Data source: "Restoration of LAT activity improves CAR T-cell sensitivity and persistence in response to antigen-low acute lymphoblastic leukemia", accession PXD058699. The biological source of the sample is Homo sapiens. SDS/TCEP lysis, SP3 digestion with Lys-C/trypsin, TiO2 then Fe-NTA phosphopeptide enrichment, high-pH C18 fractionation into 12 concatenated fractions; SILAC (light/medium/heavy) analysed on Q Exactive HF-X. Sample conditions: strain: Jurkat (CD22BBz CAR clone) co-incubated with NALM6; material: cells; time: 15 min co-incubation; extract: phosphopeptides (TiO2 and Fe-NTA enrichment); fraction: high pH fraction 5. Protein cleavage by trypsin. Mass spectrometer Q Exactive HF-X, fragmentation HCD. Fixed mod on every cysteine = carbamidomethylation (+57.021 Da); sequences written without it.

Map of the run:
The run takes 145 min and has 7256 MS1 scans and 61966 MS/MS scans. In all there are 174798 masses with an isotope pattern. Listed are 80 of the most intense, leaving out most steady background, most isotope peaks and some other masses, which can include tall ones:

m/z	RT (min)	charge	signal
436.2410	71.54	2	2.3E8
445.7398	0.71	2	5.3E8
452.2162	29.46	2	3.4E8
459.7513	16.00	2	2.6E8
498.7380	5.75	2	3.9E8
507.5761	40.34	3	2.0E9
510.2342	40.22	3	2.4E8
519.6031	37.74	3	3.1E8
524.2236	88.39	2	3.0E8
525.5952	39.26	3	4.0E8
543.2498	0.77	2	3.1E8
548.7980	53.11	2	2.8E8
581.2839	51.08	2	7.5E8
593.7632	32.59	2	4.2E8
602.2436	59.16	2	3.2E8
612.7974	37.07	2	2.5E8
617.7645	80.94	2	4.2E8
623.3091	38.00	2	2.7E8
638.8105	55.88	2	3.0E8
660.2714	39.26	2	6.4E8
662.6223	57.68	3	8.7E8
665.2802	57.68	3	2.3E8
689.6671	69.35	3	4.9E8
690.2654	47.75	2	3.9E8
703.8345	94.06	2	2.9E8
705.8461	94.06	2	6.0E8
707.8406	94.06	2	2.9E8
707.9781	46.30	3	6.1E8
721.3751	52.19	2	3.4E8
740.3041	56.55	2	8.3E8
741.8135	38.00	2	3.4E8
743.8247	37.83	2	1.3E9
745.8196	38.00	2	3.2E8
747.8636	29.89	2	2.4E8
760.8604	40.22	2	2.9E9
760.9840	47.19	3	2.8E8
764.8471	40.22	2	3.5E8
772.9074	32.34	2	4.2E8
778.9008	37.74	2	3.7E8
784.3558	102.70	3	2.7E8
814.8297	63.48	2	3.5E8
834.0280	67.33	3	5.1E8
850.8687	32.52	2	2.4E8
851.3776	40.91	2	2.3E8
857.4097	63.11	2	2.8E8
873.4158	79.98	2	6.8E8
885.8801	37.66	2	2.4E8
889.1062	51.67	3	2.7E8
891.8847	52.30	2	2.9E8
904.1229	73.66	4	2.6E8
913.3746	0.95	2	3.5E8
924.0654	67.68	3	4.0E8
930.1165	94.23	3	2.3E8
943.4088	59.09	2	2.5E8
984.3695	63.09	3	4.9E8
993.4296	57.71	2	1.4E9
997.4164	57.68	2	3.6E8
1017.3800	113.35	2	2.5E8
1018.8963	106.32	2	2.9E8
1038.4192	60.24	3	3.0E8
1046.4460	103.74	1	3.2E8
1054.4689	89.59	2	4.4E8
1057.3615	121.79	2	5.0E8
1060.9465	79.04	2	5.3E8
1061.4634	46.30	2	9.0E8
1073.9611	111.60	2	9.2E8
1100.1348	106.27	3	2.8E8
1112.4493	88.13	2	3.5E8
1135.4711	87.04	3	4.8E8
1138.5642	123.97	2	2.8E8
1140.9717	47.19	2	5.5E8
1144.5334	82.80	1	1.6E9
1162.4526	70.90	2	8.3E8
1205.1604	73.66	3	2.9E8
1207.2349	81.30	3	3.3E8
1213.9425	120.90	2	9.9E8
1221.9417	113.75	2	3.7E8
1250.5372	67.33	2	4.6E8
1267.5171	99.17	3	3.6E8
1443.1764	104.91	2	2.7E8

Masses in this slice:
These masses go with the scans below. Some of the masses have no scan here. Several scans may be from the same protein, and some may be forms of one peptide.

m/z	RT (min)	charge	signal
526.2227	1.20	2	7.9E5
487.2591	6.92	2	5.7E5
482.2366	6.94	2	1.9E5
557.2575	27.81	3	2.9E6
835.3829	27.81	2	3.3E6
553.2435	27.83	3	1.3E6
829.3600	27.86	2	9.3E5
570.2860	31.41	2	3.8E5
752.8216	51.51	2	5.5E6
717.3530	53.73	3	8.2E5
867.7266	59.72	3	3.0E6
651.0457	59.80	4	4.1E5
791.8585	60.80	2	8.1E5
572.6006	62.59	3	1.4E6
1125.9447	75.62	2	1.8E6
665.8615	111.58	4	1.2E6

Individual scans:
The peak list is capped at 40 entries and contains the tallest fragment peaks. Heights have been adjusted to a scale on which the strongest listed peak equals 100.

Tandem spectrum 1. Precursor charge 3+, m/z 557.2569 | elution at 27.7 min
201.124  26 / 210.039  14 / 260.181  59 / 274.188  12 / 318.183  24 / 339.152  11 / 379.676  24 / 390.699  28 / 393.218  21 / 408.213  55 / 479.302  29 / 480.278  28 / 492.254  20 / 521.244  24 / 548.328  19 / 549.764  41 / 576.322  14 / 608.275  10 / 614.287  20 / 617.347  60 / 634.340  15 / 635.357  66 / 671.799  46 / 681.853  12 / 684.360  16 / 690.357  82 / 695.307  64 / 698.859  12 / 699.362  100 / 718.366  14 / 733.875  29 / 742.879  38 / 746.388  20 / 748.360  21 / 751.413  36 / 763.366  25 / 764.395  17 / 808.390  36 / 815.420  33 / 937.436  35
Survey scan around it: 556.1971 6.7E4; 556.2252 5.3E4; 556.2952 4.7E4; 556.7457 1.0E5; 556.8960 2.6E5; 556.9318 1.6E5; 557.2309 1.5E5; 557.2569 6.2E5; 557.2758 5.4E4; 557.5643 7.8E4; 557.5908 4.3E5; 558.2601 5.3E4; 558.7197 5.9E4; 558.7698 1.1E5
Ion assignments:
* 479.302 = y4
* 748.360 = y13^2
* 695.307 = b7
* 808.390 = b8
* 937.436 = b9
* 548.328 = y5-H3PO4
* 635.357 = y6-H3PO4
* 318.183 = y6-H3PO4^2
* 764.395 = y7-H3PO4
* 699.362 = y13-H3PO4^2
* 742.879 = y14-H3PO4^2
* 339.152 = b7-H2O^2
Proposed peptide: SSGGR(+6)EDLESS(ph)GLQR(+6)
Certainty: 95%
Alternative assignments: none found

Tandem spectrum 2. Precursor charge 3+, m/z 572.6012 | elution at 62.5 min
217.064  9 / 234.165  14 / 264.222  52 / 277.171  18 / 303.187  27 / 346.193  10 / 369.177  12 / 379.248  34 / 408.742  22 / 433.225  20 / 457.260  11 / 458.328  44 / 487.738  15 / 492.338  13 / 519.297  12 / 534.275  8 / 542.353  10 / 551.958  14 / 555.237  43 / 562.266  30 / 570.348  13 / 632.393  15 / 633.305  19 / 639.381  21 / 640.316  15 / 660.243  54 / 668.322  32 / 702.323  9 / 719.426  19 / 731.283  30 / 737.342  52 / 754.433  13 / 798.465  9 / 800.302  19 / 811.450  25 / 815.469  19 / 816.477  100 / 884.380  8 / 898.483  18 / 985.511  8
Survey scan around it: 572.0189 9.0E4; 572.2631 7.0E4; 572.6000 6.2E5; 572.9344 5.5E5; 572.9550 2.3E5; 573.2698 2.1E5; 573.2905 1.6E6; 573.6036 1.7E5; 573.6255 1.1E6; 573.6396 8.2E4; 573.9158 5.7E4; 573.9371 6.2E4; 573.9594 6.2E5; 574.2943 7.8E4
Ion assignments:
* 264.222 = y2
* 379.248 = y3
* 492.338 = y4
* 754.433 = y6
* 811.450 = y7
* 898.483 = y8
* 985.511 = y9
* 277.171 = b2
* 660.243 = b5
* 731.283 = b6
* 346.193 = b3-H3PO4
* 433.225 = b4-H3PO4
* 562.266 = b5-H3PO4
* 633.305 = b6-H3PO4
* 800.302 = b7-H2O
Proposed peptide: R(+6)NS(ph)SEASSGDFLDLK(+4)
Certainty: 75%
Alternative assignments: R(+6)NSS(ph)EASSGDFLDLK(+4), 20%
Positional isomers that this scan does not fully resolve.

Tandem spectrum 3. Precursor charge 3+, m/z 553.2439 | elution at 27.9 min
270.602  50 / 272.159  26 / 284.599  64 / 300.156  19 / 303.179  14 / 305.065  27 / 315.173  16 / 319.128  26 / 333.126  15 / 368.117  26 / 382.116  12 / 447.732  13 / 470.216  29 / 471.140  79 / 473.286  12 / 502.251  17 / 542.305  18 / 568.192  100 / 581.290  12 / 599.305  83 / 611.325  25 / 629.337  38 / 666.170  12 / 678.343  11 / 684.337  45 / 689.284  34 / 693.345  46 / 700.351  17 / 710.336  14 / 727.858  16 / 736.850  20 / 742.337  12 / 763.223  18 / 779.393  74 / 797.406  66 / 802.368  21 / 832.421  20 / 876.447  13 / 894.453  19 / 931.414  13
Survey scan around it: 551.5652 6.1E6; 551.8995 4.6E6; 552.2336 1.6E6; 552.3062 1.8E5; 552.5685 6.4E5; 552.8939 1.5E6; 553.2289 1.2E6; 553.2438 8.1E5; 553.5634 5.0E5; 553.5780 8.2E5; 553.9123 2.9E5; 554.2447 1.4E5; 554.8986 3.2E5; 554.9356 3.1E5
Ion assignments:
* 303.179 = y2
* 473.286 = y4
* 742.337 = y13^2
* 689.284 = b7
* 802.368 = b8
* 931.414 = b9
* 542.305 = y5-H3PO4
* 629.337 = y6-H3PO4
* 315.173 = y6-H3PO4^2
* 693.345 = y13-H3PO4^2
* 736.850 = y14-H3PO4^2
Proposed peptide: SSGGREDLESS(ph)GLQR
Certainty: 90%
Alternative assignments: SSGGREDLES(ph)SGLQR, 10%
Positional isomers that this scan does not fully resolve.

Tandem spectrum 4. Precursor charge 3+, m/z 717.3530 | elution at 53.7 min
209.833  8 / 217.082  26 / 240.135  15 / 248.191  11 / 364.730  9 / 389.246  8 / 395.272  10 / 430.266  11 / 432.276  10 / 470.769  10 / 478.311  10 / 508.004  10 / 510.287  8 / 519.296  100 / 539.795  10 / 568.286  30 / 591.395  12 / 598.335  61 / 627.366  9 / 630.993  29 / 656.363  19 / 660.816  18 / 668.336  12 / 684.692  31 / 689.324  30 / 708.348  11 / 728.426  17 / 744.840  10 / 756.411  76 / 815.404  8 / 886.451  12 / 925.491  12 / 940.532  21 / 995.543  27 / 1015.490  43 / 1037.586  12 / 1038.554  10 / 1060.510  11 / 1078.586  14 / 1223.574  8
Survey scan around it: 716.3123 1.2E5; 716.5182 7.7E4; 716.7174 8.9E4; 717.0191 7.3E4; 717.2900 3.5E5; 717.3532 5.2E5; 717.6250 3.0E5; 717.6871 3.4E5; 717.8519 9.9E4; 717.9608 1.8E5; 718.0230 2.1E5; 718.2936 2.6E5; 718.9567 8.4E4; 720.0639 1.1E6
Ion assignments:
* 395.272 = y3
* 568.286 = y9^2
* 630.993 = y16^3
* 815.404 = b8
* 886.451 = b9
* 1015.490 = b10
* 478.311 = y4-H3PO4
* 591.395 = y5-H3PO4
* 364.730 = y6-H3PO4^2
* 940.532 = y8-H3PO4
* 470.769 = y8-H3PO4^2
* 1037.586 = y9-H3PO4
* 519.296 = y9-H3PO4^2
* 684.692 = precursor-H3PO4^3
* 627.366 = int. PR(+6)PQAA
Proposed peptide: SGDPR(+6)PQAAEPPDHLT(ph)ITR(+6)
Certainty: 85%
Alternative assignments: SGDPR(+6)PQAAEPPDHLTIT(ph)R(+6), 5%
Positional isomers that this scan does not fully resolve.

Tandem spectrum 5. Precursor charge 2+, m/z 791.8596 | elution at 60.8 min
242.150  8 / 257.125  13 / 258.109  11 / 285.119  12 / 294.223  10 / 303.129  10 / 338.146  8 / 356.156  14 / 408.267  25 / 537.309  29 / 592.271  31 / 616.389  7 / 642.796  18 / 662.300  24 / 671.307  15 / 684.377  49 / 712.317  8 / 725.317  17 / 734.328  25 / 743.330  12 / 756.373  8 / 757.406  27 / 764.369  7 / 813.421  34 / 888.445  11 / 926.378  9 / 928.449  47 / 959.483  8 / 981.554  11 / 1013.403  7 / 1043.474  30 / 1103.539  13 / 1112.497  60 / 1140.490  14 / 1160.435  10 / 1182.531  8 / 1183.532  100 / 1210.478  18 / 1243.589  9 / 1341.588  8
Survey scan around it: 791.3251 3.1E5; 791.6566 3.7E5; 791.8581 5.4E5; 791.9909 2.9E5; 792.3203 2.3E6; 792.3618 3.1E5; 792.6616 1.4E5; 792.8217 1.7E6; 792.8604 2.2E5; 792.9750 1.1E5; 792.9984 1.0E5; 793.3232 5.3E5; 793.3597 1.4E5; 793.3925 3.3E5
Ion assignments:
* 757.406 = y7
* 888.445 = y8
* 959.483 = y9
* 1103.539 = y11
* 242.150 = b2
* 1243.589 = y13-H3PO4
Proposed peptide: LQS(ph)AGSAMPTSSSFK(+4)
Certainty: 90%
Alternative assignments: none found

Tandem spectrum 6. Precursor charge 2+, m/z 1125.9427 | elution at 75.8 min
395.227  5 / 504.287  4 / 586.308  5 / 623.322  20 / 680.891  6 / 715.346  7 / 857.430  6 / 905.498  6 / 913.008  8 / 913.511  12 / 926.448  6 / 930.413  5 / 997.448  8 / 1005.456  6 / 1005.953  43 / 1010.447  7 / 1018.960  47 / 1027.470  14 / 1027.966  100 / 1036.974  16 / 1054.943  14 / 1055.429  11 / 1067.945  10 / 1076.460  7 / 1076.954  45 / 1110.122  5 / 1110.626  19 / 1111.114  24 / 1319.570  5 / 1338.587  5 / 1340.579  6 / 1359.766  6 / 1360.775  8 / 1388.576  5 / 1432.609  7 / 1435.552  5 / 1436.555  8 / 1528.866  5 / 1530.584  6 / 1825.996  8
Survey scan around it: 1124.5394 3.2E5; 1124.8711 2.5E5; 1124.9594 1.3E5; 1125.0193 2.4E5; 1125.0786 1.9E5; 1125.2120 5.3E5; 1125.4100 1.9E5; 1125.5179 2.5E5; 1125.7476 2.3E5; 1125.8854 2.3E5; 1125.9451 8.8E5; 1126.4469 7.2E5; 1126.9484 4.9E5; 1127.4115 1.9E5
Ion assignments:
* 586.308 = y5
* 715.346 = y6
* 623.322 = b5
* 857.430 = b7
* 1530.584 = y13-H3PO4
* 926.448 = b8-H3PO4
* 1076.954 = precursor-H3PO4^2
Proposed peptide: R(+6)FPTDYAS(ph)TS(ph)EDEFGSNR(+6)
Certainty: 55%
Alternative assignments: R(+6)FPTDYAS(ph)T(ph)SEDEFGSNR(+6), 20%; R(+6)FPTDYAST(ph)S(ph)EDEFGSNR(+6), 10%
Positional isomers that this scan does not fully resolve.

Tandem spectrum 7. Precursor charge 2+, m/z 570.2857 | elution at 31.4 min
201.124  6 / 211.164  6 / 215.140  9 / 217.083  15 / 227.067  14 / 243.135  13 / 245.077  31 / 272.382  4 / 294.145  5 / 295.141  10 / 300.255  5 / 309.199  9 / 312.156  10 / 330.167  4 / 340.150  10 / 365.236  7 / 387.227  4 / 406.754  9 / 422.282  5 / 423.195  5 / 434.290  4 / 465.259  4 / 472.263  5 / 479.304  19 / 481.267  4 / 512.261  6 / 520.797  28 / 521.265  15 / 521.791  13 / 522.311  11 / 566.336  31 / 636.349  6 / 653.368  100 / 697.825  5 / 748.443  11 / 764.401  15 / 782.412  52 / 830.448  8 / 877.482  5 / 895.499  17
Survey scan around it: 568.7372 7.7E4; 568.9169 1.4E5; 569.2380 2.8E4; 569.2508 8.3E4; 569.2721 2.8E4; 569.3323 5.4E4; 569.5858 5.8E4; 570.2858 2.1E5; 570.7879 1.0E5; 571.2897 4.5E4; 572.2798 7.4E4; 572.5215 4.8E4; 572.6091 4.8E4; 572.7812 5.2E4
Ion assignments:
* 309.199 = y2
* 422.282 = y3
* 479.304 = y4
* 566.336 = y5
* 653.368 = y6
* 782.412 = y7
* 895.499 = y8
* 245.077 = b2
* 764.401 = y7-H2O
* 877.482 = y8-H2O
* 227.067 = b2-H2O
* 340.150 = b3-H2O
* 217.083 = a2
* 330.167 = a3
* 215.140 = int. LE-CO
* 243.135 = int. LE
Proposed peptide: EDLESSGLQR(+6)
Certainty: 99%
Alternative assignments: none found

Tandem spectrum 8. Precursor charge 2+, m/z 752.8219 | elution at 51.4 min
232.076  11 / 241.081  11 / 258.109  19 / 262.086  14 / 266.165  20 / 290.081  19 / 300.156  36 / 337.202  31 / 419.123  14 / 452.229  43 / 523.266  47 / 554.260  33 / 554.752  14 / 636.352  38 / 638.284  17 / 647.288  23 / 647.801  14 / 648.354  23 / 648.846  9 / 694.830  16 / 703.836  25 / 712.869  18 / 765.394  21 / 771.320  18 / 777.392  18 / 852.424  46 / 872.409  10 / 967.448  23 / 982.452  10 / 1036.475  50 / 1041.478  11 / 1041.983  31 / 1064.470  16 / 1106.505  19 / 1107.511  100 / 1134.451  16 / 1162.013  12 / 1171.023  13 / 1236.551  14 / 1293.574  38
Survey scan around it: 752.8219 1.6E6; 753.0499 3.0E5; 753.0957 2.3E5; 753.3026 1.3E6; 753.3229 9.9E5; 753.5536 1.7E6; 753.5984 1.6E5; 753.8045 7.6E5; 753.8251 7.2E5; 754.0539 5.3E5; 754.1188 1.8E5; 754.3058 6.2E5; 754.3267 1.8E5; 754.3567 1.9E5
Ion assignments:
* 266.165 = y2
* 337.202 = y3
* 452.229 = y4
* 523.266 = y5
* 636.352 = y6
* 765.394 = y7
* 852.424 = y8
* 967.448 = y9
* 1134.451 = y10
* 300.156 = b3
* 1036.475 = y10-H3PO4
* 1107.511 = y11-H3PO4
* 554.260 = y11-H3PO4^2
* 1236.551 = y12-H3PO4
* 1293.574 = y13-H3PO4
* 647.288 = y13-H3PO4^2
* 771.320 = b8-H3PO4
* 703.836 = precursor-H3PO4^2
* 258.109 = int. GEA
Proposed peptide: LGEAS(ph)DSELADADK(+4)
Certainty: 99%
Alternative assignments: none found

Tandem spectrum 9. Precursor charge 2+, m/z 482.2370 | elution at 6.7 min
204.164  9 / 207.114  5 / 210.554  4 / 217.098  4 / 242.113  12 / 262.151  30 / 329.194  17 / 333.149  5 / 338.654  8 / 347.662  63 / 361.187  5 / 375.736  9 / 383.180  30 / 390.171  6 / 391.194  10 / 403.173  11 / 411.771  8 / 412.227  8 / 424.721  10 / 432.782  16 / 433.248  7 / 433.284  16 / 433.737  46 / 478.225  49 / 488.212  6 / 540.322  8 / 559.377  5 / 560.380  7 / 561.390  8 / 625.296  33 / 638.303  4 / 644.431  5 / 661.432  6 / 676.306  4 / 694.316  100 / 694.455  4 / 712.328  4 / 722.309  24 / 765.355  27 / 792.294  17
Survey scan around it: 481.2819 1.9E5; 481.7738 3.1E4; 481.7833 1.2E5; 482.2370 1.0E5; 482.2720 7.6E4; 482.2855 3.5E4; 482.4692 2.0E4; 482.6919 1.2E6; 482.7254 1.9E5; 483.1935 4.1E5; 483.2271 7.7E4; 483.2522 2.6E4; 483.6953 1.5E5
Ion assignments:
* 329.194 = y3
* 638.303 = y5
* 424.721 = y7^2
* 412.227 = y4-H3PO4
* 540.322 = y5-H3PO4
* 375.736 = y7-H3PO4^2
* 433.248 = precursor-H3PO4^2
Proposed peptide: DPLKT(ph)PGR
Certainty: 90%
Alternative assignments: none found

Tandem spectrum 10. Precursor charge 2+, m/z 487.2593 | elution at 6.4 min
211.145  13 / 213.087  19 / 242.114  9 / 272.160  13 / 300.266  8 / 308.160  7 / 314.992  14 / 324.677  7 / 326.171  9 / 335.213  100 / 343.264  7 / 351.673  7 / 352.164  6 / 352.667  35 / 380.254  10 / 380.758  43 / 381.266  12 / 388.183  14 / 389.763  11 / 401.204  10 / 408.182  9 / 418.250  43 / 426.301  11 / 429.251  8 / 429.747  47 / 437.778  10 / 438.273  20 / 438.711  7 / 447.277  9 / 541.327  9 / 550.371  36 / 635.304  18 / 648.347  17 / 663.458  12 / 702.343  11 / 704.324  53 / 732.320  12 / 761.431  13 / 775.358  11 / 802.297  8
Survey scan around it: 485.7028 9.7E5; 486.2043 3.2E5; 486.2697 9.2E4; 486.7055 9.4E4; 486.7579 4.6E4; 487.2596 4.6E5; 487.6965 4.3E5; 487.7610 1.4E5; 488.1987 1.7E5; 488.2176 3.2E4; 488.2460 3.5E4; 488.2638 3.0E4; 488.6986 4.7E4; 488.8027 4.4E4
Ion assignments:
* 335.213 = y3
* 648.347 = y5
* 324.677 = y5^2
* 761.431 = y6
* 429.747 = y7^2
* 213.087 = b2
* 326.171 = b3
* 418.250 = y4-H3PO4
* 550.371 = y5-H3PO4
* 663.458 = y6-H3PO4
* 380.758 = y7-H3PO4^2
* 308.160 = b3-H2O
* 541.327 = b5-H3PO4
* 388.183 = b7-H2O^2
* 438.273 = precursor-H3PO4^2
* 211.145 = int. PL
* 343.264 = int. PLK(+4)
Proposed peptide: DPLK(+4)T(ph)PGR(+6)
Certainty: 99%
Alternative assignments: none found

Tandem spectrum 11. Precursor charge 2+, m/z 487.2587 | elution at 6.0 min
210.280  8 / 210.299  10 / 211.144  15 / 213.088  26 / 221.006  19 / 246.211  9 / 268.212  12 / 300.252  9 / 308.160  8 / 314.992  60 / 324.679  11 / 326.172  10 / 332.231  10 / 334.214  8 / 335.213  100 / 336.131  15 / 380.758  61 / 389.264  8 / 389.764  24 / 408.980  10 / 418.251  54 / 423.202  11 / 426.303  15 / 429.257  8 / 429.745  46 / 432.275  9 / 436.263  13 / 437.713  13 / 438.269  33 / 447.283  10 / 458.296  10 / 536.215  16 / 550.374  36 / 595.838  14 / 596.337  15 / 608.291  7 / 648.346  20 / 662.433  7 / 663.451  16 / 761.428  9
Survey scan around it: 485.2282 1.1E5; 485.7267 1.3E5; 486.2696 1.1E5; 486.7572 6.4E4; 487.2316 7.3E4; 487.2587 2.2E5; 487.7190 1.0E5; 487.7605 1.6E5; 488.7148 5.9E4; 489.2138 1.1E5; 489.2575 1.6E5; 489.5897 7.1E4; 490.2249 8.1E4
Same precursor as scan 10 and at about the same time. The peaks in common include scan 10's b2, b3, y3, y5, y5^2, y6 and y7^2.
Ion assignments:
* 335.213 = y3
* 648.346 = y5
* 324.679 = y5^2
* 761.428 = y6
* 429.745 = y7^2
* 213.088 = b2
* 326.172 = b3
* 458.296 = b4
* 418.251 = y4-H3PO4
* 550.374 = y5-H3PO4
* 663.451 = y6-H3PO4
* 332.231 = y6-H3PO4^2
* 380.758 = y7-H3PO4^2
* 308.160 = b3-H2O
* 438.269 = precursor-H3PO4^2
* 211.144 = int. PL
* 246.211 = int. LK(+4)
Proposed peptide: DPLK(+4)T(ph)PGR(+6)
Certainty: 99%
Alternative assignments: none found

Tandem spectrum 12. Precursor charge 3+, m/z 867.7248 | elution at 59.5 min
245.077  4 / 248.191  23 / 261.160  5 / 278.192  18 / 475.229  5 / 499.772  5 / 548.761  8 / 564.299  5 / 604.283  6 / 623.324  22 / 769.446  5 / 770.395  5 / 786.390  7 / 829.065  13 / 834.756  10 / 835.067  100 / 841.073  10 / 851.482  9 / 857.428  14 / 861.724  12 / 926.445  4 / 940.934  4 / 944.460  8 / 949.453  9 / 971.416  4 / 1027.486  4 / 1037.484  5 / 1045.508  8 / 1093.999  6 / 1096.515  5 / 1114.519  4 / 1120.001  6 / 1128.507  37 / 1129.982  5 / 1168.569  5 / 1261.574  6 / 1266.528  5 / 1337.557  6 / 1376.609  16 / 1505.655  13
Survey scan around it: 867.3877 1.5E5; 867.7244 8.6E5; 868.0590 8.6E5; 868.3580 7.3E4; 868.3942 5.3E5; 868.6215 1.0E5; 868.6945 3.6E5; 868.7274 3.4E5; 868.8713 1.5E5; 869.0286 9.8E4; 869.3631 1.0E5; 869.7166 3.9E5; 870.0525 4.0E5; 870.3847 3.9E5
Ion assignments:
* 248.191 = y2
* 949.453 = y8
* 475.229 = y8^2
* 1096.515 = y9
* 548.761 = y9^2
* 623.324 = b5
* 786.390 = b6
* 857.428 = b7
* 944.460 = b8
* 1045.508 = b9
* 1261.574 = b11
* 1376.609 = b12
* 1505.655 = b13
* 1093.999 = b19^2
* 851.482 = y8-H3PO4
* 499.772 = y9-H3PO4^2
* 564.299 = y10-H3PO4^2
* 604.283 = y10-H2O^2
* 940.934 = y17-H3PO4^2
* 926.445 = b8-H2O
* 1027.486 = b9-H2O
* 1114.519 = b10-H2O
* 1128.507 = b20-H3PO4^2
* 835.067 = precursor-H3PO4^3
* 861.724 = precursor-H2O^3
* 245.077 = int. ED
Proposed peptide: R(+6)FPTDYASTSEDEFGSNR(+6)NS(ph)PK(+4)
Certainty: 98%
Alternative assignments: none found

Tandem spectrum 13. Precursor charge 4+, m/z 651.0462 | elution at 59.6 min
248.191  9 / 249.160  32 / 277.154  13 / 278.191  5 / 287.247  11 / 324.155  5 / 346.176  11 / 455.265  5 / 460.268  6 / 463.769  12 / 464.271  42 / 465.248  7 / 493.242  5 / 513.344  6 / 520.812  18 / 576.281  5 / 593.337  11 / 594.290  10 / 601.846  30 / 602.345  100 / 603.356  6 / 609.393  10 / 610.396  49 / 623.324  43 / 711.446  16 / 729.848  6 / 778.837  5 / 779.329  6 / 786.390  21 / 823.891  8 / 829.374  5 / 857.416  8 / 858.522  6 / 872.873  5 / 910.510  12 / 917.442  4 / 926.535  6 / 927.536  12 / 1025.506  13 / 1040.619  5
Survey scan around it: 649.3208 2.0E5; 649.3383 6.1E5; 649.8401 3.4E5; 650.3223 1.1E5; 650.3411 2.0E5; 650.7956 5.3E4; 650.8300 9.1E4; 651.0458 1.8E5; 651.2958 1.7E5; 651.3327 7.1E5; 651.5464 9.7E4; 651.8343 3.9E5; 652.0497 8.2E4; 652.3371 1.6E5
Same neutral mass as scan 12, at another charge and at about the same time. The peaks in common include that scan's b5, b6, b7 and y2.
Ion assignments:
* 248.191 = y2
* 346.176 = y5^2
* 778.837 = y13^2
* 872.873 = y15^2
* 623.324 = b5
* 786.390 = b6
* 857.416 = b7
* 729.848 = y13-H3PO4^2
* 823.891 = y15-H3PO4^2
Proposed peptide: R(+6)FPTDYASTSEDEFGSNR(+6)NS(ph)PK(+4)
Certainty: 70%
Alternative assignments: R(+6)FPTDYASTSEDEFGS(ph)NR(+6)NSPK(+4), 10%
Positional isomers that this scan does not fully resolve.

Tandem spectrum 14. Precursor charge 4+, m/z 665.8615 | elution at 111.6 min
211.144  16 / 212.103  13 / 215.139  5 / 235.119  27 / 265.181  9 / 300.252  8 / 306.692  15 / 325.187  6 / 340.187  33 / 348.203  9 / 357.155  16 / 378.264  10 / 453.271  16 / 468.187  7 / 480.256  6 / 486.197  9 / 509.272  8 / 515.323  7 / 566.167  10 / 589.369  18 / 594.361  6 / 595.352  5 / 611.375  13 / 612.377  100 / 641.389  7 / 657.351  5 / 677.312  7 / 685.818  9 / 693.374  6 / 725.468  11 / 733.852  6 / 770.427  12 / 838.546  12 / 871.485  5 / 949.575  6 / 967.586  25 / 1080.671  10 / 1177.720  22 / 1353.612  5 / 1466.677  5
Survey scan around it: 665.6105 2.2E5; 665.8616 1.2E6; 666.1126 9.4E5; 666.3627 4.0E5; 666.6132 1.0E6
Ion assignments:
* 265.181 = y2
* 378.264 = y3
* 515.323 = y4
* 612.377 = y5
* 306.692 = y5^2
* 838.546 = y7
* 967.586 = y8
* 1080.671 = y9
* 1177.720 = y10
* 589.369 = y10^2
* 685.818 = b12^2
* 595.352 = y5-NH3
* 949.575 = y8-H2O
* 1353.612 = b12-NH3
* 1466.677 = b13-NH3
* 693.374 = b13-H3PO4^2
* 733.852 = b13-NH3^2
* 211.144 = int. IP
* 212.103 = int. PN
* 215.139 = int. TI
* 235.119 = int. PH
* 325.187 = int. PNI
* 340.187 = int. PIE
* 348.203 = int. IPH
* 453.271 = int. IPIE
Proposed peptide: QGSFTIEK(+4)PS(ph)PNIPIELIPHINK(+4)
Certainty: 75%
Alternative assignments: QGS(ph)FTIEK(+4)PSPNIPIELIPHINK(+4), 5%; QGSFT(ph)IEK(+4)PSPNIPIELIPHINK(+4), 5%
Positional isomers that this scan does not fully resolve.

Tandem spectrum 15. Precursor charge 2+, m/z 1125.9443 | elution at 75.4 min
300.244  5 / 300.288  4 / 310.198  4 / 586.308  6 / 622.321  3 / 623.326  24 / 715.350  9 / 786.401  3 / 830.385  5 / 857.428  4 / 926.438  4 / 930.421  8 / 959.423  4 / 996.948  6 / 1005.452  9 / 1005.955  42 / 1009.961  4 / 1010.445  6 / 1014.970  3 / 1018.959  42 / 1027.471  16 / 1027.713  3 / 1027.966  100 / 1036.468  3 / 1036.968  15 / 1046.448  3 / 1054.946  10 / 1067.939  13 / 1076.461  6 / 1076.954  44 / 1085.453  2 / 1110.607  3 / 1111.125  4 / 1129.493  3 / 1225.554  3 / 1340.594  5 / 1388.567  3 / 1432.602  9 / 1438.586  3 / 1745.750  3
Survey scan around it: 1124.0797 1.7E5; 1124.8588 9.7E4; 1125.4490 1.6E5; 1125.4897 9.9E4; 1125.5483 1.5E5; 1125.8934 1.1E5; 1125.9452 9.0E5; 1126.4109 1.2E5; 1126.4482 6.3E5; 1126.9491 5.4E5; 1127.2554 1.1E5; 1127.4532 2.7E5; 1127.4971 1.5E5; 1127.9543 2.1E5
Compared with scan 12, the neutral mass is about 350.28 Da lighter. Recurring here: that scan's b5, b6 and b7.
Ion assignments:
* 586.308 = y5
* 715.350 = y6
* 830.385 = y7
* 959.423 = y8
* 1046.448 = y9
* 310.198 = b2
* 623.326 = b5
* 786.401 = b6
* 857.428 = b7
* 1129.493 = y10-H3PO4
* 926.438 = b8-H3PO4
* 1438.586 = b12-H3PO4
* 1076.954 = precursor-H3PO4^2
Proposed peptide: R(+6)FPTDYAS(ph)T(ph)SEDEFGSNR(+6)
Certainty: 70%
Alternative assignments: R(+6)FPTDYAS(ph)TS(ph)EDEFGSNR(+6), 30%
Positional isomers that this scan does not fully resolve.

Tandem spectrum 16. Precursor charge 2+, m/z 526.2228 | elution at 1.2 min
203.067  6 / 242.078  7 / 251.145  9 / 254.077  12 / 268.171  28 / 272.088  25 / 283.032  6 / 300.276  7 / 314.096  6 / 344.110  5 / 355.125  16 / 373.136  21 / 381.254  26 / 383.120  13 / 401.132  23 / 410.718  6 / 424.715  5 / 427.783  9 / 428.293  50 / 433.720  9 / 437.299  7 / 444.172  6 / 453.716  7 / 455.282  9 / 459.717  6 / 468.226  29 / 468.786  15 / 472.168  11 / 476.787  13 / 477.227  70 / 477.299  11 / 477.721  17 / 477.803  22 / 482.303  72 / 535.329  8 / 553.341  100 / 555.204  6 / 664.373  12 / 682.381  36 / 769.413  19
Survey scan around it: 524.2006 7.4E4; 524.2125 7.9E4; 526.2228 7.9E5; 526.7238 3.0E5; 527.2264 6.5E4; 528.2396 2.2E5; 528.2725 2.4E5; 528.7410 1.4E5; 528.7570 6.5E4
Ion assignments:
* 268.171 = y2
* 381.254 = y3
* 482.303 = y4
* 553.341 = y5
* 682.381 = y6
* 769.413 = y7
* 283.032 = b2
* 251.145 = y2-NH3
* 535.329 = y5-H2O
* 664.373 = y6-H2O
* 433.720 = y8-H2O^2
* 272.088 = b3-H3PO4
* 401.132 = b4-H3PO4
* 472.168 = b5-H3PO4
* 203.067 = int. DS
Proposed peptide: S(ph)DSEATISR(+6)
Certainty: 75%
Alternative assignments: SDS(ph)EATISR(+6), 25%
Positional isomers that this scan does not fully resolve.

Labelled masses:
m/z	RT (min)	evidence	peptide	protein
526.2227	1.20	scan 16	S(ph)DSEATISR(+6) (site uncertain)	CEP170
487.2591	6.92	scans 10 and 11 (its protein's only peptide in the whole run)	DPLK(+4)T(ph)PGR(+6)	AAAS (rests on one peptide)
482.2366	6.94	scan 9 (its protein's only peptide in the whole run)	DPLKT(ph)PGR	AAAS (rests on one peptide)
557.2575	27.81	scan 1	SSGGR(+6)EDLESS(ph)GLQR(+6)	JPT1
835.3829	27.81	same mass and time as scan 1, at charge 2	SSGGR(+6)EDLESS(ph)GLQR(+6)	JPT1
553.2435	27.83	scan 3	SSGGREDLESS(ph)GLQR (site uncertain)	JPT1
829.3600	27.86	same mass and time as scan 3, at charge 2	SSGGREDLESS(ph)GLQR (site uncertain)	JPT1
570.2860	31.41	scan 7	EDLESSGLQR(+6)	JPT1
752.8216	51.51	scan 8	LGEAS(ph)DSELADADK(+4)	CEP170
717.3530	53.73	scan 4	SGDPR(+6)PQAAEPPDHLT(ph)ITR(+6) (site uncertain)	CEP170 (or a close relative)
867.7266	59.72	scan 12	R(+6)FPTDYASTSEDEFGSNR(+6)NS(ph)PK(+4)	CEP170
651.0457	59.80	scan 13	R(+6)FPTDYASTSEDEFGSNR(+6)NS(ph)PK(+4) (site uncertain)	CEP170
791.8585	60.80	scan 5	LQS(ph)AGSAMPTSSSFK(+4)	CEP170
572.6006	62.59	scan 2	R(+6)NS(ph)SEASSGDFLDLK(+4) (site uncertain)	JPT1
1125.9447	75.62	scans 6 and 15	R(+6)FPTDYAS(ph)T(ph)SEDEFGSNR(+6) (site uncertain)	CEP170
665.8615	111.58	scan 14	QGSFTIEK(+4)PS(ph)PNIPIELIPHINK(+4) (site uncertain)	CEP170

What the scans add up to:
- Scans 1, 2, 3 and 7: 3 peptides of Jupiter microtubule associated homolog 1 (JPT1, Q9UK76). These scans cover residues 70-99 of its 154 residues.
- Scans 4, 5, 6, 8, 12, 13, 14, 15 and 16: 7 peptides of Centrosomal protein of 170 kDa (CEP170, Q5SW79). These scans cover residues 836-858, 1108-1121, 1165-1173, 1232-1253, 1268-1282 and 1384-1402 of its 1584 residues. 1 of the peptides could also come from a close relative.